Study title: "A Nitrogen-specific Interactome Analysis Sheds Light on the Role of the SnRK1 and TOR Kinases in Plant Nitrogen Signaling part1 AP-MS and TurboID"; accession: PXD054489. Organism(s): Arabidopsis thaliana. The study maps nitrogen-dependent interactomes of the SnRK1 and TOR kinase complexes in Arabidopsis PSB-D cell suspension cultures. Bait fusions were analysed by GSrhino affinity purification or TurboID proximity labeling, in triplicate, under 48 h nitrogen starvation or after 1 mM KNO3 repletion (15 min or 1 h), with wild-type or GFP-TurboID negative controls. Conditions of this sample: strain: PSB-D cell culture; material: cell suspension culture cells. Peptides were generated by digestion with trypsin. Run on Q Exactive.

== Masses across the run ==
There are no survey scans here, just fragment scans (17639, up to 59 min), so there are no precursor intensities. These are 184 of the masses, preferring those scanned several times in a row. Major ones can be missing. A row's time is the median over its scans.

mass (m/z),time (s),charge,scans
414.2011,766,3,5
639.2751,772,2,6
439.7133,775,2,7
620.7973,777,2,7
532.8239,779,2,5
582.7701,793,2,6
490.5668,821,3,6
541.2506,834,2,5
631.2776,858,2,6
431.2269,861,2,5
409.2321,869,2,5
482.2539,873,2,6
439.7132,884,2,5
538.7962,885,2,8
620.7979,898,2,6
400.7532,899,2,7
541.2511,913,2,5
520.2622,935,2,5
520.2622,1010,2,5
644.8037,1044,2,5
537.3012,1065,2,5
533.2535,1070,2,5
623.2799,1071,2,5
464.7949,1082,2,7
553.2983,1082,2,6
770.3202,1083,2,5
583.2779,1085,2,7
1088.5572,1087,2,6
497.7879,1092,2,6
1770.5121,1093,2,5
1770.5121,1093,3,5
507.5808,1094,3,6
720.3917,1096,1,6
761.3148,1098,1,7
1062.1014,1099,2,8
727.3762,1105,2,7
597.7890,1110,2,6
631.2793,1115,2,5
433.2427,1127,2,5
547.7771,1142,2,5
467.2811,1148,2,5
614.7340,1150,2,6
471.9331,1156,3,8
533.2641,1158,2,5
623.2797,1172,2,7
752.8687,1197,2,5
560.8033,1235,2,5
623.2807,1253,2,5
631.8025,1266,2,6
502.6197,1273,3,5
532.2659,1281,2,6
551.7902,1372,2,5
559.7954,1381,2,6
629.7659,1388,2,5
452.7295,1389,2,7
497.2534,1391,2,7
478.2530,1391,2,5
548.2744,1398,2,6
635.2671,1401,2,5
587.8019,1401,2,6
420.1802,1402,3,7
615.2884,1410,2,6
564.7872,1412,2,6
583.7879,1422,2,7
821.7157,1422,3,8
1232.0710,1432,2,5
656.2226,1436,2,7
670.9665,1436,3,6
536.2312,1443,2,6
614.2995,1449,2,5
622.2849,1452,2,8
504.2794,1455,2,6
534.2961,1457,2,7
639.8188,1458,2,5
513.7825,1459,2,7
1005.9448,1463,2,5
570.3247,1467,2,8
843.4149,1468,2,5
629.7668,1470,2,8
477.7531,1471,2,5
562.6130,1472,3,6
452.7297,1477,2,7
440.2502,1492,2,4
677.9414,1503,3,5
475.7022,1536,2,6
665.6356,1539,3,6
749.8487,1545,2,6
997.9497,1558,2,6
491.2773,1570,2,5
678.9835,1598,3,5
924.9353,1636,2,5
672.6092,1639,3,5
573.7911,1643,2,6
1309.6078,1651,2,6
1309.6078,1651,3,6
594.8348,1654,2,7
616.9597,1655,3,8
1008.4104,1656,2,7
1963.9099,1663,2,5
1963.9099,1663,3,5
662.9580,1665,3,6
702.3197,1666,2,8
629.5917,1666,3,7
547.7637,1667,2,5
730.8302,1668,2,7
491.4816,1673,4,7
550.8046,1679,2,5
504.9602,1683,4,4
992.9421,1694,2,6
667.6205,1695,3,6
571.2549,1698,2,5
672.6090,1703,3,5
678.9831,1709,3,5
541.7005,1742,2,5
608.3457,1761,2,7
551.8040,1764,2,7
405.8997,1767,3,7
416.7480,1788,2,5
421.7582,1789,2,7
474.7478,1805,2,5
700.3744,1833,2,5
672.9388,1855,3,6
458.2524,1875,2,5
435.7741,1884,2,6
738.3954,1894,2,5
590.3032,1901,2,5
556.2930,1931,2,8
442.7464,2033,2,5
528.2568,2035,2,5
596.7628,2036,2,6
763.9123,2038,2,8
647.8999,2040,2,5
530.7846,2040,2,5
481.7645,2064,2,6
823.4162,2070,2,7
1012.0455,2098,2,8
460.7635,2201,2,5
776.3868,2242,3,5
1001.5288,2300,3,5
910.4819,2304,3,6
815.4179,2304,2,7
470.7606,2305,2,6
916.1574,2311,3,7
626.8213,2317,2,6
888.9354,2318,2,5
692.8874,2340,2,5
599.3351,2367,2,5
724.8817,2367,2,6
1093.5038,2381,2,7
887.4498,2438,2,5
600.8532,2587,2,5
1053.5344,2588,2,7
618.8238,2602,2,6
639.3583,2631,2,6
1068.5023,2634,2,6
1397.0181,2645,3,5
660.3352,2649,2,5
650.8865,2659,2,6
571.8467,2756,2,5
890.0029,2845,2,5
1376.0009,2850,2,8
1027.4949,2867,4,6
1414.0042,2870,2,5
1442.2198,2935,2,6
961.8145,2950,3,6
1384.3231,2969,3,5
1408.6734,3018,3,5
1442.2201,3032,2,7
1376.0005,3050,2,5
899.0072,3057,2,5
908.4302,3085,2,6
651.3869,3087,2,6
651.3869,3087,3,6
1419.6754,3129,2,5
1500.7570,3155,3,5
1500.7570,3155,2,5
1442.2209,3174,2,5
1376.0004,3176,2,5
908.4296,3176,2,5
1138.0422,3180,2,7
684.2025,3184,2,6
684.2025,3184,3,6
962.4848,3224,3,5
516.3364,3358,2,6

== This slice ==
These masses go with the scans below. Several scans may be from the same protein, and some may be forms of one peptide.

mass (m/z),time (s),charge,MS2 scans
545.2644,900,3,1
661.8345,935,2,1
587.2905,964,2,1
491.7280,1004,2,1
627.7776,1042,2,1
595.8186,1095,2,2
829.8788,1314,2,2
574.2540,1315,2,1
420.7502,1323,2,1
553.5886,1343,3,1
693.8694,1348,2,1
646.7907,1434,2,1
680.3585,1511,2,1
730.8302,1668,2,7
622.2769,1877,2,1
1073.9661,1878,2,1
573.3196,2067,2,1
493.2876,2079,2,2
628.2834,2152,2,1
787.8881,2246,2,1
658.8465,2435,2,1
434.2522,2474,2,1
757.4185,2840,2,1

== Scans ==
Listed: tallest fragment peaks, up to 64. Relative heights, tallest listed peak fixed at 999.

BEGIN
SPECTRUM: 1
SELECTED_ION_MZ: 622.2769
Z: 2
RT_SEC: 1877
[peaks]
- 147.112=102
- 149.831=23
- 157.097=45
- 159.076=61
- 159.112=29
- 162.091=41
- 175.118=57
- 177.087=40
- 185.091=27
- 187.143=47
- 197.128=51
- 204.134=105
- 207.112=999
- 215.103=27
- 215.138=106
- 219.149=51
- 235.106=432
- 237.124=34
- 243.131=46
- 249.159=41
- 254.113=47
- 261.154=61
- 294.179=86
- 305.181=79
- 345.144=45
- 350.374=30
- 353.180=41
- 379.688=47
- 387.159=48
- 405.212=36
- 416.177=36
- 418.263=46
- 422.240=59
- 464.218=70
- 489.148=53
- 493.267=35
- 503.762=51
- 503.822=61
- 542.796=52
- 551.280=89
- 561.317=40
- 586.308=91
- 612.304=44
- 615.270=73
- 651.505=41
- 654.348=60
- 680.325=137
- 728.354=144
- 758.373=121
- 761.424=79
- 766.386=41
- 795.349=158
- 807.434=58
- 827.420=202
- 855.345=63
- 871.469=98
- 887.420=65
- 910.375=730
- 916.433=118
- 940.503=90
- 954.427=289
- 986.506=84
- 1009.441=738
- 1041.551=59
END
Best candidate: SFVDDEEQFK
Est. probability: 0.99
Also possible: none
Matched peaks: [(147.11, "y1"), (207.11, "a2"), (215.10, "internal-VD"), (235.11, "b2"), (294.18, "y2"), (405.21, "y3-NH3"), (422.24, "y3"), (489.15, "internal-DDEE"), (551.28, "y4"), (680.33, "y5"), (795.35, "y6"), (910.38, "y7"), (1009.44, "y8")]

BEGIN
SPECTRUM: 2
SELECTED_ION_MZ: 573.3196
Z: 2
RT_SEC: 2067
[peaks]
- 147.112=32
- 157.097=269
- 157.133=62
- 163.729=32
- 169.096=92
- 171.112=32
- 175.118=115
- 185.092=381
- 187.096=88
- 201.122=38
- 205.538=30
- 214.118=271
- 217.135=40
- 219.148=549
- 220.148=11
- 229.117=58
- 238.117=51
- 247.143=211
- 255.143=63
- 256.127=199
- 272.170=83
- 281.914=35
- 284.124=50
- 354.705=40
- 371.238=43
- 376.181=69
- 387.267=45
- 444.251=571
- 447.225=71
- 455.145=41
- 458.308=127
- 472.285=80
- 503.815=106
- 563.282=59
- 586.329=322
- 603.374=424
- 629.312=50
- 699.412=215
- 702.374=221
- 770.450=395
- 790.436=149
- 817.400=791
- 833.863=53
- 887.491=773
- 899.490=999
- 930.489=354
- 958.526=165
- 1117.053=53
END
Best candidate: FVEALNTVPR
Est. probability: 0.99
Also possible: none
Matched peaks: [(175.12, "y1"), (219.15, "a2"), (247.14, "b2"), (255.14, "y2-NH3"), (272.17, "y2"), (371.24, "y3"), (376.18, "b3"), (447.23, "b4"), (472.29, "y4"), (586.33, "y5"), (699.41, "y6"), (770.45, "y7"), (899.49, "y8")]

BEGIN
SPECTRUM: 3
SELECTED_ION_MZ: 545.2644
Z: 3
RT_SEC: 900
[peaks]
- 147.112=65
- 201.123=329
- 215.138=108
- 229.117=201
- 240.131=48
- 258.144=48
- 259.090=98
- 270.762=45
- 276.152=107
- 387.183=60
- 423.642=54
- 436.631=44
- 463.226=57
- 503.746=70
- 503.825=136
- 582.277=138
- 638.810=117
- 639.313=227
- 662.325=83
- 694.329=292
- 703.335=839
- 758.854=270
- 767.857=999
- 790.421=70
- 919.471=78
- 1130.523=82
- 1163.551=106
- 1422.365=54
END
Best candidate: VEEIDEEKEKEEK
Est. probability: 0.99
Also possible: none
Matched peaks: [(147.11, "y1"), (201.12, "a2"), (229.12, "b2"), (258.14, "y2-H2O"), (259.09, "internal-EE"), (276.15, "y2"), (387.18, "y3-H2O"), (582.28, "y9(2+)"), (638.81, "y10(2+)"), (662.33, "y5"), (694.33, "y11-H2O(2+)"), (703.34, "y11(2+)"), (758.85, "y12-H2O(2+)"), (767.86, "y12(2+)"), (790.42, "y6"), (919.47, "y7"), (1163.55, "y9")]

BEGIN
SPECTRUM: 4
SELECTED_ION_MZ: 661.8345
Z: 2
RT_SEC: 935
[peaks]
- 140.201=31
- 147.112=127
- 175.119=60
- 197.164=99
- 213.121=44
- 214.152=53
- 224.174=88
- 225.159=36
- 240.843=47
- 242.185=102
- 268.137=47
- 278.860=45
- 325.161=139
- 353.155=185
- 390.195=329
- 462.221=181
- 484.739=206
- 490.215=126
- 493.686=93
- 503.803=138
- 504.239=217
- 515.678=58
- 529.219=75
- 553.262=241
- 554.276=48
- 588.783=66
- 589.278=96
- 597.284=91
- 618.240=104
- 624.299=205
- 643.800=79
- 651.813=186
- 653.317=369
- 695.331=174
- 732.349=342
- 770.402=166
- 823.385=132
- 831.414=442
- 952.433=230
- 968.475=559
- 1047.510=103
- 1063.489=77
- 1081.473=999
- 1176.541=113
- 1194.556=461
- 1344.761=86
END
Best candidate: KIEEQAAYNEK
Est. probability: 0.99
Also possible: none
Matched peaks: [(147.11, "y1"), (224.17, "b2-H2O"), (225.16, "b2-NH3"), (242.19, "b2"), (390.20, "y3"), (553.26, "y4"), (588.78, "b10(2+)"), (589.28, "y10-NH3(2+)"), (624.30, "y5"), (653.32, "precursor-NH3(2+)"), (695.33, "y6"), (770.40, "b7"), (823.39, "y7"), (952.43, "y8"), (1047.51, "b9"), (1081.47, "y9"), (1176.54, "b10"), (1194.56, "y10")]

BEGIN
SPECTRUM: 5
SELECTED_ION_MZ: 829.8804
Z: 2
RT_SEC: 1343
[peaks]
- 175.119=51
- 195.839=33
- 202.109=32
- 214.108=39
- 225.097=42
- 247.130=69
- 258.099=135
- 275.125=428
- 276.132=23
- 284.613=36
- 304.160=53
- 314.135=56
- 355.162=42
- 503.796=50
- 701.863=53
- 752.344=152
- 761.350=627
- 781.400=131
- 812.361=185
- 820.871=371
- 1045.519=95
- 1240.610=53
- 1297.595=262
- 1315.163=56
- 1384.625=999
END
Best candidate: HHSGSSSSFQALEER
Est. probability: 0.90
Also possible: none
Matched peaks: [(175.12, "y1"), (225.10, "internal-HS"), (247.13, "a2"), (275.13, "b2"), (276.13, "internal-FQ"), (304.16, "y2"), (752.34, "y14-H2O(2+)"), (761.35, "y14(2+)"), (820.87, "precursor-H2O(2+)"), (1297.60, "y12"), (1384.63, "y13")]

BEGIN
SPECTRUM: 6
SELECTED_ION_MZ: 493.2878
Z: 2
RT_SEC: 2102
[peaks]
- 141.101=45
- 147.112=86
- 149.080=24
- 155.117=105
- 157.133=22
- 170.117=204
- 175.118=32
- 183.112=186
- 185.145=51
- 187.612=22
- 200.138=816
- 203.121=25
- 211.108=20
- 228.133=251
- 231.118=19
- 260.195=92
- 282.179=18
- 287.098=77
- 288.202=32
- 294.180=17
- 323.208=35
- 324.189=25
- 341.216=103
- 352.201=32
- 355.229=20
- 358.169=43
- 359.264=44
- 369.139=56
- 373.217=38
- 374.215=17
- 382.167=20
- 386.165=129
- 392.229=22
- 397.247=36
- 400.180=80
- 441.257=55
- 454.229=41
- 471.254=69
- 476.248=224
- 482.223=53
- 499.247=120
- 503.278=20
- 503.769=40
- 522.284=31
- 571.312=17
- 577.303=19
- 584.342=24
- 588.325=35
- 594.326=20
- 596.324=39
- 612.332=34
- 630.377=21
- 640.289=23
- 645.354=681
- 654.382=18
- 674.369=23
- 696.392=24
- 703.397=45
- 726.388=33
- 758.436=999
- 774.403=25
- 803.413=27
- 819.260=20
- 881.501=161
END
Best candidate: NLLGNDVIK
Est. probability: 0.99
Also possible: none
Matched peaks: [(147.11, "y1"), (200.14, "a2"), (211.11, "b2-NH3"), (228.13, "b2"), (260.20, "y2"), (287.10, "internal-GND"), (323.21, "b3-H2O"), (324.19, "b3-NH3"), (341.22, "b3"), (359.26, "y3"), (386.17, "internal-GNDV"), (400.18, "internal-LGND"), (645.35, "y6"), (758.44, "y7")]

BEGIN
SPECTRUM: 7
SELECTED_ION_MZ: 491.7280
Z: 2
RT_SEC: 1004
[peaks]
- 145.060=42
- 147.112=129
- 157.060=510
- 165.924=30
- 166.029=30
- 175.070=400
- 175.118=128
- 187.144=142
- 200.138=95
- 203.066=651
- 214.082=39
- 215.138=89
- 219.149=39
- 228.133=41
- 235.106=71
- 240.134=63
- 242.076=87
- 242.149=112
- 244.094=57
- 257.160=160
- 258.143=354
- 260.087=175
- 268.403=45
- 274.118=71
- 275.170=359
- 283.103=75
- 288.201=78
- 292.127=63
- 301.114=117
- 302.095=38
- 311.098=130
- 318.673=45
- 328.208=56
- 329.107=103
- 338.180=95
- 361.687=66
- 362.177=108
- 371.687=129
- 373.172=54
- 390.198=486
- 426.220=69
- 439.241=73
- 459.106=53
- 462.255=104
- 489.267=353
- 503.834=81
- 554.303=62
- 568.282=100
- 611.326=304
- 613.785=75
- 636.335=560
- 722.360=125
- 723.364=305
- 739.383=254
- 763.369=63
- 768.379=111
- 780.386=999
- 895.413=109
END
Best candidate: SDGSFVDQK
Est. probability: 0.99
Also possible: none
Matched peaks: [(145.06, "internal-GS"), (147.11, "y1"), (175.07, "a2"), (203.07, "b2"), (235.11, "internal-SF"), (242.08, "b3-H2O"), (244.09, "internal-DQ"), (257.16, "y2-H2O"), (258.14, "y2-NH3"), (260.09, "b3"), (274.12, "internal-GSF-H2O"), (275.17, "y2"), (292.13, "internal-GSF"), (318.67, "y5(2+)"), (329.11, "b4-H2O"), (373.17, "y3-NH3"), (390.20, "y3"), (489.27, "y4"), (636.34, "y5"), (723.36, "y6"), (763.37, "y7-NH3"), (780.39, "y7"), (895.41, "y8")]

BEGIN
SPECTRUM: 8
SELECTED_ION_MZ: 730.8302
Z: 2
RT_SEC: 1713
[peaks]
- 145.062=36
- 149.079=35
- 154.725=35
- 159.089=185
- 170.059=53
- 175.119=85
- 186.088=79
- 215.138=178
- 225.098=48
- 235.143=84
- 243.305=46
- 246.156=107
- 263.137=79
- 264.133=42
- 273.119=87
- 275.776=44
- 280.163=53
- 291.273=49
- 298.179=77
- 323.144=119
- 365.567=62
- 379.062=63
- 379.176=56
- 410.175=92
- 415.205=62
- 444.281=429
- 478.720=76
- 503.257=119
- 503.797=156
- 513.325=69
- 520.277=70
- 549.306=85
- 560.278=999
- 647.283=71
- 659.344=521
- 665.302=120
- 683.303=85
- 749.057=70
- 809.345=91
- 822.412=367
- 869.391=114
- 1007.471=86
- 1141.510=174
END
Best candidate: unknown

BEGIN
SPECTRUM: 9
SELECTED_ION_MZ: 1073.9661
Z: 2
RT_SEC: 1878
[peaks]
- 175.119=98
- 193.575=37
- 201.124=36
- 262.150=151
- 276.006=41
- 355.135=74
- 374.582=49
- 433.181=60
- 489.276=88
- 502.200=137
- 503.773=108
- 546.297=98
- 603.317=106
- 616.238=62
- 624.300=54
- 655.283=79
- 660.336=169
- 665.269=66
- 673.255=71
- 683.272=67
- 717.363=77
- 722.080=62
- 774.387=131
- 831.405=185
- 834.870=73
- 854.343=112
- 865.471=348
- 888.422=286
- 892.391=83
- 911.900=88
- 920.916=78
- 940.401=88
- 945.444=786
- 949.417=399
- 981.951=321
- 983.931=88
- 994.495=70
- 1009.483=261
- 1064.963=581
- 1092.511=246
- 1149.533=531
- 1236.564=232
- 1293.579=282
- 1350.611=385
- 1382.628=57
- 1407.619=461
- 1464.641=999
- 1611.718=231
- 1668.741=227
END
Best candidate: YSGGGGGFGGGGSGFGGGGGGGGGGLSR
Est. probability: 0.99
Also possible: none
Matched peaks: [(175.12, "y1"), (201.12, "internal-LS"), (262.15, "y2"), (489.28, "y5"), (546.30, "y6"), (603.32, "y7"), (655.28, "a8"), (660.34, "y8"), (665.27, "b8-H2O"), (683.27, "b8"), (717.36, "y9"), (774.39, "y10"), (831.41, "y11"), (834.87, "y22(2+)"), (854.34, "b11"), (888.42, "y12"), (911.90, "y25-NH3(2+)"), (940.40, "y26-NH3(2+)"), (945.44, "y13"), (983.93, "y27-NH3(2+)"), (1064.96, "precursor-H2O(2+)"), (1092.51, "y14"), (1149.53, "y15"), (1236.56, "y16"), (1293.58, "y17"), (1350.61, "y18"), (1407.62, "y19"), (1464.64, "y20"), (1611.72, "y21"), (1668.74, "y22")]

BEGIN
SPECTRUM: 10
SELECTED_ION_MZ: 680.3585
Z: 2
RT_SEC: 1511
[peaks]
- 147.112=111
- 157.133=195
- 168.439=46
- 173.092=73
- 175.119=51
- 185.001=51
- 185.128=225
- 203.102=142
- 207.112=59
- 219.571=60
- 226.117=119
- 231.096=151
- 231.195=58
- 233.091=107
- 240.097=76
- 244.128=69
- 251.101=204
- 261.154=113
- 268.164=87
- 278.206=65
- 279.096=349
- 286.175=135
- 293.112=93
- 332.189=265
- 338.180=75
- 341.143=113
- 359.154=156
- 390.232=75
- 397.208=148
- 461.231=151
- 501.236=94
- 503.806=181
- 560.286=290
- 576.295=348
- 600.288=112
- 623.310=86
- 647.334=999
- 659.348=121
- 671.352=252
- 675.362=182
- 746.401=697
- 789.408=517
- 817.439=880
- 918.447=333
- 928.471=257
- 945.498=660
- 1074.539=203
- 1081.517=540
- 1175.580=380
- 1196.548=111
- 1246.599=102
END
Best candidate: LATEQAVSVEANK
Est. probability: 0.99
Also possible: none
Matched peaks: [(147.11, "y1"), (157.13, "a2"), (173.09, "internal-AT"), (185.13, "b2"), (203.10, "internal-TE-CO"), (231.10, "internal-TE"), (244.13, "y2-NH3"), (261.15, "y2"), (268.16, "b3-H2O"), (286.18, "b3"), (332.19, "y3"), (341.14, "internal-TEQ-H2O"), (359.15, "internal-TEQ"), (397.21, "b4-H2O"), (461.23, "y4"), (647.33, "y6"), (671.35, "precursor-H2O(2+)"), (746.40, "y7"), (817.44, "y8"), (928.47, "y9-NH3"), (945.50, "y9"), (1074.54, "y10"), (1175.58, "y11")]

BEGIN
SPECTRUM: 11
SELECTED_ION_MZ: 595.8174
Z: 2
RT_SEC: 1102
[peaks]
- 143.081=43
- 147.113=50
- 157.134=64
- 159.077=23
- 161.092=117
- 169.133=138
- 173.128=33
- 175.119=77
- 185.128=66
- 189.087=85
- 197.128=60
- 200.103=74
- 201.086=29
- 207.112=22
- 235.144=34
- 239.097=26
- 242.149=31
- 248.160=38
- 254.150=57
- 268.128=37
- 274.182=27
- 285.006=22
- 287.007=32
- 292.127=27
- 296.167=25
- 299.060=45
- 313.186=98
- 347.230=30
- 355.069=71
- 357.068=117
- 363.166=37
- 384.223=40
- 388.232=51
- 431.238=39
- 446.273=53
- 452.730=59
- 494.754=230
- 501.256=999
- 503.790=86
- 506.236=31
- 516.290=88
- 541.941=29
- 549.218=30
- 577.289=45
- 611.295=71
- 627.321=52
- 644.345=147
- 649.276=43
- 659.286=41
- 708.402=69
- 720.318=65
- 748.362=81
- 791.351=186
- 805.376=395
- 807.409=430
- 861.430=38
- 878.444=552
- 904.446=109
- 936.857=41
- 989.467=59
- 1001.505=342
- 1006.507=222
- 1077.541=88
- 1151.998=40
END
Best candidate: IAQAYQQNVR
Est. probability: 0.99
Also possible: none
Matched peaks: [(157.13, "a2"), (175.12, "y1"), (185.13, "b2"), (313.19, "b3"), (363.17, "internal-QAY"), (384.22, "b4"), (388.23, "y3"), (516.29, "y4"), (627.32, "y5-NH3"), (644.35, "y5"), (807.41, "y6"), (878.44, "y7"), (1006.51, "y8"), (1077.54, "y9")]

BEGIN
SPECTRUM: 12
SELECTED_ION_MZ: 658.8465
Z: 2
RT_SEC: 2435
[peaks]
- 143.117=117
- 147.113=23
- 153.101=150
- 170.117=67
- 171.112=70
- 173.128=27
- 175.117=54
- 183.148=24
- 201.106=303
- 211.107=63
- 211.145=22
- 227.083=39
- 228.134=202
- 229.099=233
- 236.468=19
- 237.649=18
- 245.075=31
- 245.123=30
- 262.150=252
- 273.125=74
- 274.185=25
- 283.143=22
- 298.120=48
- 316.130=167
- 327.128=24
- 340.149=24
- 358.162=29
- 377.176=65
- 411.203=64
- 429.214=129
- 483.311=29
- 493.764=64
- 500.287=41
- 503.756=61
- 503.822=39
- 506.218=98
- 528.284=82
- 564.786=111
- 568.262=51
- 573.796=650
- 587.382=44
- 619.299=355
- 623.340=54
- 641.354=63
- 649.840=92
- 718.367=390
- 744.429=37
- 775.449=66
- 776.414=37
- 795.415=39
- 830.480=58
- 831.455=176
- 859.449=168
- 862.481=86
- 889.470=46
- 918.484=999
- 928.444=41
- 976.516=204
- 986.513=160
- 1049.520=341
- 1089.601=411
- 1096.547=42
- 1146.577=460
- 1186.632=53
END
Best candidate: AVPMSLVLEDSR
Est. probability: 0.99
Also possible: none
Matched peaks: [(143.12, "a2"), (153.10, "b2-H2O"), (171.11, "b2"), (175.12, "y1"), (201.11, "internal-PM-CO"), (229.10, "internal-PM"), (245.08, "internal-ED"), (245.12, "y2-NH3"), (262.15, "y2"), (298.12, "internal-PMS-H2O"), (316.13, "internal-PMS"), (340.15, "internal-LED-H2O"), (358.16, "internal-LED"), (377.18, "y3"), (429.21, "internal-PMSL"), (506.22, "y4"), (528.28, "internal-PMSLV"), (564.79, "y10-H2O(2+)"), (573.80, "y10(2+)"), (619.30, "y5"), (649.84, "precursor-H2O(2+)"), (718.37, "y6"), (831.46, "y7"), (918.48, "y8"), (1049.52, "y9"), (1146.58, "y10")]

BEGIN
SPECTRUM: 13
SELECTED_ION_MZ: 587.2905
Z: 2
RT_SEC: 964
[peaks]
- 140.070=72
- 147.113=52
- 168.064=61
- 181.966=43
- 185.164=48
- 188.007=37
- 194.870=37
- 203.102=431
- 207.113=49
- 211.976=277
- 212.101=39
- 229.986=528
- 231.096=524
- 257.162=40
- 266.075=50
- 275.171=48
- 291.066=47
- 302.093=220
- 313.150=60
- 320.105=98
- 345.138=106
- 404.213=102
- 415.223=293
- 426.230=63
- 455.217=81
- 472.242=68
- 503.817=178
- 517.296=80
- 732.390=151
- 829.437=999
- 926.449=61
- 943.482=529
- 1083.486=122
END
Best candidate: TENPSQIEQK
Est. probability: 0.99
Also possible: none
Matched peaks: [(147.11, "y1"), (203.10, "a2"), (212.10, "internal-NP"), (231.10, "b2"), (257.16, "y2-H2O"), (275.17, "y2"), (313.15, "internal-PSQ"), (345.14, "b3"), (404.21, "y3"), (415.22, "y7(2+)"), (426.23, "internal-PSQI"), (472.24, "y8(2+)"), (517.30, "y4"), (732.39, "y6"), (829.44, "y7"), (926.45, "y8-NH3"), (943.48, "y8")]

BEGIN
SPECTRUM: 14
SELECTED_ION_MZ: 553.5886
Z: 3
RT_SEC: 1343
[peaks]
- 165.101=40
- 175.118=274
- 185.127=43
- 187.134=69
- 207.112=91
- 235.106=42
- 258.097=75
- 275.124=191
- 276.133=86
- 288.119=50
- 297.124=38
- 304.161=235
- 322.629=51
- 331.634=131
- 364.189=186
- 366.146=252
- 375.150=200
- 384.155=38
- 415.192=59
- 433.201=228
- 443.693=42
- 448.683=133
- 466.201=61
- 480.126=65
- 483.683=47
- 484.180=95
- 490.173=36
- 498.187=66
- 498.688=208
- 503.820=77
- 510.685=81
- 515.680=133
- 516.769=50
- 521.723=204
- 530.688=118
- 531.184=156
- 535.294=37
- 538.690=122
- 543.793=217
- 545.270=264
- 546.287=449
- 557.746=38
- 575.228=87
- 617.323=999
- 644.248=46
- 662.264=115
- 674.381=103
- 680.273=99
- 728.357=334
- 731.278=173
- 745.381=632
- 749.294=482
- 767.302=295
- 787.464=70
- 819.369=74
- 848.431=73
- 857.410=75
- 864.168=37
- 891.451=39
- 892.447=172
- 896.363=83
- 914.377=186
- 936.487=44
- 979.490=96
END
The same neutral mass as scan 5, at another charge and at about the same time. Shared peaks include that scan's b2, y1 and y2.
Best candidate: HHSGSSSSFQALEER
Est. probability: 0.99
Also possible: none
Matched peaks: [(175.12, "y1"), (185.13, "internal-AL"), (207.11, "internal-SF-CO"), (235.11, "internal-SF"), (275.12, "b2"), (276.13, "internal-FQ"), (288.12, "b6-H2O(2+)"), (297.12, "b6(2+)"), (304.16, "y2"), (331.63, "b7-H2O(2+)"), (364.19, "y6-H2O(2+)"), (375.15, "b8-H2O(2+)"), (384.16, "b8(2+)"), (415.19, "y3-H2O"), (433.20, "y3"), (448.68, "b9-H2O(2+)"), (521.72, "b10(2+)"), (546.29, "y4"), (575.23, "b6-H2O"), (617.32, "y5"), (662.26, "b7-H2O"), (680.27, "b7"), (728.36, "y6-NH3"), (745.38, "y6"), (749.29, "b8-H2O"), (767.30, "b8"), (892.45, "y7"), (896.36, "b9-H2O"), (914.38, "b9"), (979.49, "y8")]

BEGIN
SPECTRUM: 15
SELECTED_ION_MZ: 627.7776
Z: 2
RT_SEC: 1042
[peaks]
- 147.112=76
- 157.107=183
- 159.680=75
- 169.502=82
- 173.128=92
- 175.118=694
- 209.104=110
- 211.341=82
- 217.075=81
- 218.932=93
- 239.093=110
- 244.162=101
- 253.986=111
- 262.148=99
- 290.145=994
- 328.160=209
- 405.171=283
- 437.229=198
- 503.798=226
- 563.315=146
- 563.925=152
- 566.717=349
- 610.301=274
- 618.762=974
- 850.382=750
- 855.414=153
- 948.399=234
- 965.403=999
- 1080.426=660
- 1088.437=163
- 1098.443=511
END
Best candidate: RPYGGGFDDDR
Est. probability: 0.90
Also possible: none
Matched peaks: [(157.11, "y1-H2O"), (175.12, "y1"), (290.15, "y2"), (405.17, "y3"), (850.38, "b8"), (965.40, "b9"), (1080.43, "b10"), (1098.44, "y10")]

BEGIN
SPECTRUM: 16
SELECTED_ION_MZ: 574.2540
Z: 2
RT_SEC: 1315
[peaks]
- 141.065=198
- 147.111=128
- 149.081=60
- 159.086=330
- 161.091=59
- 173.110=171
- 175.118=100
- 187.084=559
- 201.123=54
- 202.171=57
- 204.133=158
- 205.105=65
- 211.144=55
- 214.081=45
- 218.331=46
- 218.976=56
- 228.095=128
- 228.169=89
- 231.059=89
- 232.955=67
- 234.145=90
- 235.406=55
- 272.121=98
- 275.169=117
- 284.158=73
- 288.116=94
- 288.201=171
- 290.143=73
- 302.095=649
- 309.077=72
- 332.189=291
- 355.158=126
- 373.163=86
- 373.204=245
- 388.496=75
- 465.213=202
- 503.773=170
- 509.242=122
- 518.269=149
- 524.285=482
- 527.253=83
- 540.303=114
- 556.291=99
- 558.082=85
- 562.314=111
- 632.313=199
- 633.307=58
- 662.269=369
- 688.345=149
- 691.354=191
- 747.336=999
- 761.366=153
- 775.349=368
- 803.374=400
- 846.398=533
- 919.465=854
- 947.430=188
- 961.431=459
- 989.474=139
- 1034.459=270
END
Best candidate: ADDVDNWGAGK
Est. probability: 0.99
Also possible: none
Matched peaks: [(147.11, "y1"), (204.13, "y2"), (275.17, "y3"), (302.10, "b3"), (332.19, "y4"), (518.27, "y5"), (632.31, "y6"), (747.34, "y7"), (846.40, "y8"), (961.43, "y9")]

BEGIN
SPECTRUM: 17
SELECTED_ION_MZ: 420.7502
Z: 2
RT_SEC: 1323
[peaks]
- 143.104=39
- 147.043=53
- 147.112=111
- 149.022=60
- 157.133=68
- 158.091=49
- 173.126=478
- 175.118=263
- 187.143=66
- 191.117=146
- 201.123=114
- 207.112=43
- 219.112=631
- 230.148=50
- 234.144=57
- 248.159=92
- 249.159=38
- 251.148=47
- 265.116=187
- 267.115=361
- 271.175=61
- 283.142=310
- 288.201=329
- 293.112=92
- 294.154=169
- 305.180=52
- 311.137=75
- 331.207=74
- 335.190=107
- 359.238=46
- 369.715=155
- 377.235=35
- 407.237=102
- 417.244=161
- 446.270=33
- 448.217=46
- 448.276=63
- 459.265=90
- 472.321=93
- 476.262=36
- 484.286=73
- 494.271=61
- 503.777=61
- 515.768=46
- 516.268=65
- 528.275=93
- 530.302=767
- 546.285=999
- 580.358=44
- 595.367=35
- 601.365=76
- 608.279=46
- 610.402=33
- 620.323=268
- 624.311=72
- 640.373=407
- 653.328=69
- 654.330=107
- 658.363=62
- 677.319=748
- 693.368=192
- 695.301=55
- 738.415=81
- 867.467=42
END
Best candidate: SLGVHISK
Est. probability: 0.90
Also possible: none
Matched peaks: [(147.11, "y1"), (173.13, "a2"), (201.12, "b2"), (230.15, "a3"), (234.14, "y2"), (377.24, "y7(2+)"), (476.26, "b5-H2O"), (484.29, "y4"), (494.27, "b5"), (640.37, "y6")]

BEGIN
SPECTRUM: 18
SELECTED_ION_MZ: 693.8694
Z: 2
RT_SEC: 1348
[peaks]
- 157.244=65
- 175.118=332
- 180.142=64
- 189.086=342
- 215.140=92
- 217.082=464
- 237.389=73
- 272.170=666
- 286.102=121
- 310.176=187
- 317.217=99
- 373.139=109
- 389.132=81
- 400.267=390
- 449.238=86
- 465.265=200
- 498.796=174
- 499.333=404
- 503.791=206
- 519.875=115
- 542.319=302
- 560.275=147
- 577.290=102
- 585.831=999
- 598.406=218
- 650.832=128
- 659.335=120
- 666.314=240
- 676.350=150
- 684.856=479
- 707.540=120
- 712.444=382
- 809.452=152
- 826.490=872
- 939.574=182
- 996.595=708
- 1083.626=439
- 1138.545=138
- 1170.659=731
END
Best candidate: SESSGLNNVVKPR
Est. probability: 0.99
Also possible: none
Matched peaks: [(175.12, "y1"), (189.09, "a2"), (217.08, "b2"), (272.17, "y2"), (286.10, "b3-H2O"), (373.14, "b4-H2O"), (400.27, "y3"), (498.80, "y9(2+)"), (499.33, "y4"), (542.32, "y10(2+)"), (585.83, "y11(2+)"), (598.41, "y5"), (684.86, "precursor-H2O(2+)"), (712.44, "y6"), (809.45, "y7-NH3"), (826.49, "y7"), (939.57, "y8"), (996.60, "y9"), (1083.63, "y10"), (1170.66, "y11")]

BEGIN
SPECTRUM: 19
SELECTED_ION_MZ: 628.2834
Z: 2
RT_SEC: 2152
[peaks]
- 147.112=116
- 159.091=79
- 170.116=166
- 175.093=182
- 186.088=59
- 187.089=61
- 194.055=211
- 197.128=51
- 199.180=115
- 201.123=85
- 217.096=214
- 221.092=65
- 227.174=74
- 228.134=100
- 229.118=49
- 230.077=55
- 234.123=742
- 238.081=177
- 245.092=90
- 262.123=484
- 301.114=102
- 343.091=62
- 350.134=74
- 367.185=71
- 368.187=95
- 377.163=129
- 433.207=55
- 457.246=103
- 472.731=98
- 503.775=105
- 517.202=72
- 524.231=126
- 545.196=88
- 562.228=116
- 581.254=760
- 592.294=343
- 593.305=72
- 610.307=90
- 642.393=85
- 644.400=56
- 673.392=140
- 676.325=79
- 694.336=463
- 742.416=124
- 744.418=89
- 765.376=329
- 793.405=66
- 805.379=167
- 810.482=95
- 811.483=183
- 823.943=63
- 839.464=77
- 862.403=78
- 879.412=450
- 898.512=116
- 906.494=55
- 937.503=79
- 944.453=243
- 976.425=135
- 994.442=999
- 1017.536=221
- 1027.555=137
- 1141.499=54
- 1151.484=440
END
Best candidate: NFDNALGFDDK
Est. probability: 0.99
Also possible: none
Matched peaks: [(147.11, "y1"), (186.09, "internal-NA"), (230.08, "internal-DN"), (234.12, "a2"), (245.09, "b2-NH3"), (262.12, "b2"), (301.11, "internal-DNA"), (377.16, "y3"), (433.21, "internal-LGFD"), (524.23, "y4"), (545.20, "b5-NH3"), (562.23, "b5"), (581.25, "y5"), (676.33, "y6-H2O"), (694.34, "y6"), (765.38, "y7"), (862.40, "y8-NH3"), (879.41, "b8"), (976.43, "b9-H2O"), (994.44, "b9"), (1141.50, "y10")]

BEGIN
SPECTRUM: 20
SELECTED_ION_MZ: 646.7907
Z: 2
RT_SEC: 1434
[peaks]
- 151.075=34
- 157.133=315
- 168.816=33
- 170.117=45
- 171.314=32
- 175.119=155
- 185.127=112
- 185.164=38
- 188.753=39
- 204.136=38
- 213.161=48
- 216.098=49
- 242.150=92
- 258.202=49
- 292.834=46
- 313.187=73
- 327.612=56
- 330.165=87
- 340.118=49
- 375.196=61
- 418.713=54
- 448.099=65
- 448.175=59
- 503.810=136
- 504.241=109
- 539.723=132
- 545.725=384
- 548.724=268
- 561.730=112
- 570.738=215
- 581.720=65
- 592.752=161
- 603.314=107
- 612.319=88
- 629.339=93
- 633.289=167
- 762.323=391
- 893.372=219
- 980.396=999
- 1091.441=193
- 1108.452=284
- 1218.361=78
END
Best candidate: ALQSMEEEAER
Est. probability: 0.99
Also possible: none
Matched peaks: [(157.13, "a2"), (175.12, "y1"), (185.13, "b2"), (216.10, "internal-QS"), (242.15, "internal-LQ"), (313.19, "b3"), (375.20, "y3"), (504.24, "y4"), (545.73, "y9-H2O(2+)"), (633.29, "y5"), (762.32, "y6"), (893.37, "y7"), (980.40, "y8"), (1091.44, "y9-NH3"), (1108.45, "y9")]

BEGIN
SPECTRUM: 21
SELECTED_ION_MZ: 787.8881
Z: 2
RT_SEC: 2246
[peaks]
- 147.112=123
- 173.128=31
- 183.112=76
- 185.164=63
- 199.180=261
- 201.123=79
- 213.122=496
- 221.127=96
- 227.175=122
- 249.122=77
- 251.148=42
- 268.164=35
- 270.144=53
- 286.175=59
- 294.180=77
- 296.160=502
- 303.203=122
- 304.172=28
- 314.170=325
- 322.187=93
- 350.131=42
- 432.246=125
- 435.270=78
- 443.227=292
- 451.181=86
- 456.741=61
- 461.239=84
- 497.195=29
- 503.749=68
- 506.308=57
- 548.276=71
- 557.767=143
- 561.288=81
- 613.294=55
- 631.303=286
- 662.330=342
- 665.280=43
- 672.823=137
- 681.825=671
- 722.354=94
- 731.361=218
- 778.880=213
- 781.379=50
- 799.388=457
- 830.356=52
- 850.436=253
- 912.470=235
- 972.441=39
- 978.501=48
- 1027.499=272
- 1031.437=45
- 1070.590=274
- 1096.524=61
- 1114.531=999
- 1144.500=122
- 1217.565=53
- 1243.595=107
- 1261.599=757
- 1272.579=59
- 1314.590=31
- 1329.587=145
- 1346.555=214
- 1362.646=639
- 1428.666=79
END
Best candidate: [Acetyl]-AVTFSDLHTEEGVK
Est. probability: 0.99
Also possible: none
Matched peaks: [(147.11, "y1"), (173.13, "internal-VT-CO"), (183.11, "internal-VT-H2O"), (201.12, "internal-VT"), (213.12, "b2"), (221.13, "internal-TF-CO"), (249.12, "internal-TF"), (251.15, "internal-LH"), (286.18, "a3"), (296.16, "b3-H2O"), (303.20, "y3"), (314.17, "b3"), (350.13, "internal-FSD"), (432.25, "y4"), (443.23, "b4-H2O"), (451.18, "internal-TFSD"), (456.74, "y8(2+)"), (461.24, "b4"), (497.20, "internal-HTEE"), (548.28, "b5"), (557.77, "y10(2+)"), (561.29, "y5"), (631.30, "y11(2+)"), (662.33, "y6"), (672.82, "y12-H2O(2+)"), (681.83, "y12(2+)"), (722.35, "y13-H2O(2+)"), (731.36, "y13(2+)"), (778.88, "precursor-H2O(2+)"), (781.38, "y7-H2O"), (799.39, "y7"), (912.47, "y8"), (1027.50, "y9"), (1096.52, "y10-H2O"), (1114.53, "y10"), (1243.60, "y11-H2O"), (1261.60, "y11"), (1272.58, "b11"), (1329.59, "b12"), (1362.65, "y12"), (1428.67, "b13")]

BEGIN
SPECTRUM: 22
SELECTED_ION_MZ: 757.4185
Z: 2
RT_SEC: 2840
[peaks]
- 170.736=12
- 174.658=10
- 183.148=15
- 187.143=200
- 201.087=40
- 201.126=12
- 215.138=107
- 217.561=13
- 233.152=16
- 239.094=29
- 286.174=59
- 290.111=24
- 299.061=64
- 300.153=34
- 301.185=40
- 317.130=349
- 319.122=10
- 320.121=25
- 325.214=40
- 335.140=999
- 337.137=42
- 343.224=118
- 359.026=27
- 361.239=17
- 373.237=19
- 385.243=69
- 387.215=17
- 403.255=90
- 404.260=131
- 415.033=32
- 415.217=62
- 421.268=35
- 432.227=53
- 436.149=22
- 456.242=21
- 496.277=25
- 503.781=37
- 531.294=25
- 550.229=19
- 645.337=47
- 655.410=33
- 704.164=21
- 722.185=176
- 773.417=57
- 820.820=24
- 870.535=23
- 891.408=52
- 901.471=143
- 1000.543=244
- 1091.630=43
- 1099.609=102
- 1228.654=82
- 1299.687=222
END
Best candidate: TIAEVVQELVMGPK
Est. probability: 0.99
Also possible: none
Matched peaks: [(187.14, "a2"), (215.14, "b2"), (286.17, "b3"), (300.15, "internal-AEV"), (301.19, "y3"), (387.22, "y7(2+)"), (415.22, "b4"), (432.23, "y4"), (456.24, "internal-EVVQ"), (496.28, "b5-H2O"), (531.29, "y5"), (773.42, "y7"), (901.47, "y8"), (1000.54, "y9"), (1099.61, "y10"), (1228.65, "y11"), (1299.69, "y12")]

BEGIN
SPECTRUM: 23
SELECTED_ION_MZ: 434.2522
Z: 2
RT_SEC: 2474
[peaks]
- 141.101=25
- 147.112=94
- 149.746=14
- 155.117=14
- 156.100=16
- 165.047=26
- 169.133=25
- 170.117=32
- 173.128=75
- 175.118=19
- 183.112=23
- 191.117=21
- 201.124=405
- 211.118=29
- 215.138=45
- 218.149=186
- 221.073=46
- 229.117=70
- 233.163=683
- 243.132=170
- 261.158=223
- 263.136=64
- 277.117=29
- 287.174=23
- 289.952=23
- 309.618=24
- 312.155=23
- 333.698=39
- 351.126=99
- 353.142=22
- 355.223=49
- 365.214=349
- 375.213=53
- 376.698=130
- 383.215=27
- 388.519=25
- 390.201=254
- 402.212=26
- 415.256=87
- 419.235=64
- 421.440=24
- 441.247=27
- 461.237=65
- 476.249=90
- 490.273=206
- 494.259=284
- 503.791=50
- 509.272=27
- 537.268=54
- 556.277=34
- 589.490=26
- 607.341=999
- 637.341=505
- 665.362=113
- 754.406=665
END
Best candidate: LFLEFAK
Est. probability: 0.99
Also possible: none
Matched peaks: [(147.11, "y1"), (201.12, "y2-NH3"), (215.14, "internal-LE-CO"), (218.15, "y2"), (233.16, "a2"), (243.13, "internal-LE"), (261.16, "b2"), (277.12, "internal-EF"), (365.21, "y3"), (390.20, "internal-FLE"), (461.24, "internal-LEFA"), (476.25, "y4-H2O"), (494.26, "y4"), (537.27, "internal-FLEF"), (607.34, "y5"), (754.41, "y6")]

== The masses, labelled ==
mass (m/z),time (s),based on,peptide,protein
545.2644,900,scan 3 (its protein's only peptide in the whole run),VEEIDEEKEKEEK,HSP90-4 (rests on one peptide)
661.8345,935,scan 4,KIEEQAAYNEK,En/Spm transposon protein-like (Q9LH00)
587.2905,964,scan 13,TENPSQIEQK,GC5
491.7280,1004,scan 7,SDGSFVDQK,En/Spm transposon protein-like (Q9LH00)
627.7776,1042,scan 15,RPYGGGFDDDR,EIF4B1
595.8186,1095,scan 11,IAQAYQQNVR,En/Spm transposon protein-like (Q9LH00)
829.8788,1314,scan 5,HHSGSSSSFQALEER,En/Spm transposon protein-like (Q9LH00)
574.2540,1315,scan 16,ADDVDNWGAGK,EIF4B1
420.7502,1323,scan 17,SLGVHISK,AGD5 (or a close relative)
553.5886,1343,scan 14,HHSGSSSSFQALEER,En/Spm transposon protein-like (Q9LH00)
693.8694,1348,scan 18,SESSGLNNVVKPR,EIF4B1
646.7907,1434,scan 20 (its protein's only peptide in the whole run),ALQSMEEEAER,NUP62 (rests on one peptide)
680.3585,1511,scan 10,LATEQAVSVEANK,GC5
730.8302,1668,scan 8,not assigned,-
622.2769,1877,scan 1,SFVDDEEQFK,hypothetical protein (A0A178VQV6)
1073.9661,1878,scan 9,YSGGGGGFGGGGSGFGGGGGGGGGGLSR,a variant or close relative of EIF4B1
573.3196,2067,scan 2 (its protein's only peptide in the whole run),FVEALNTVPR,hypothetical protein (A0A7G2FJQ5) (rests on one peptide)
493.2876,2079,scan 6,NLLGNDVIK,GSTU7
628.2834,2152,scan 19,NFDNALGFDDK,GC5
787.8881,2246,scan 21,[Acetyl]-AVTFSDLHTEEGVK,At5g19510
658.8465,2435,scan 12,AVPMSLVLEDSR,CLO (or a close relative)
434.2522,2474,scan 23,LFLEFAK,En/Spm transposon protein-like (Q9LH00)
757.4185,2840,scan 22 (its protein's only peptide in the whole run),TIAEVVQELVMGPK,VPS15 (rests on one peptide)

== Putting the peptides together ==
- Scans 4, 5, 7, 11, 14 and 23: 5 peptides of En/Spm transposon protein-like (Q9LH00). These scans cover residues 207-213, 329-337, 341-350, 410-424 and 431-441 of its 504 residues.
- Scans 9, 15, 16 and 18: 4 peptides of Eukaryotic translation initiation factor 4B1 (EIF4B1, Q9LIN5) or of its close relatives.
- Scans 10, 13 and 19: 3 peptides of Golgin candidate 5 (GC5, Q0WVL7). These scans cover residues 33-43, 90-99 and 108-120 of its 956 residues.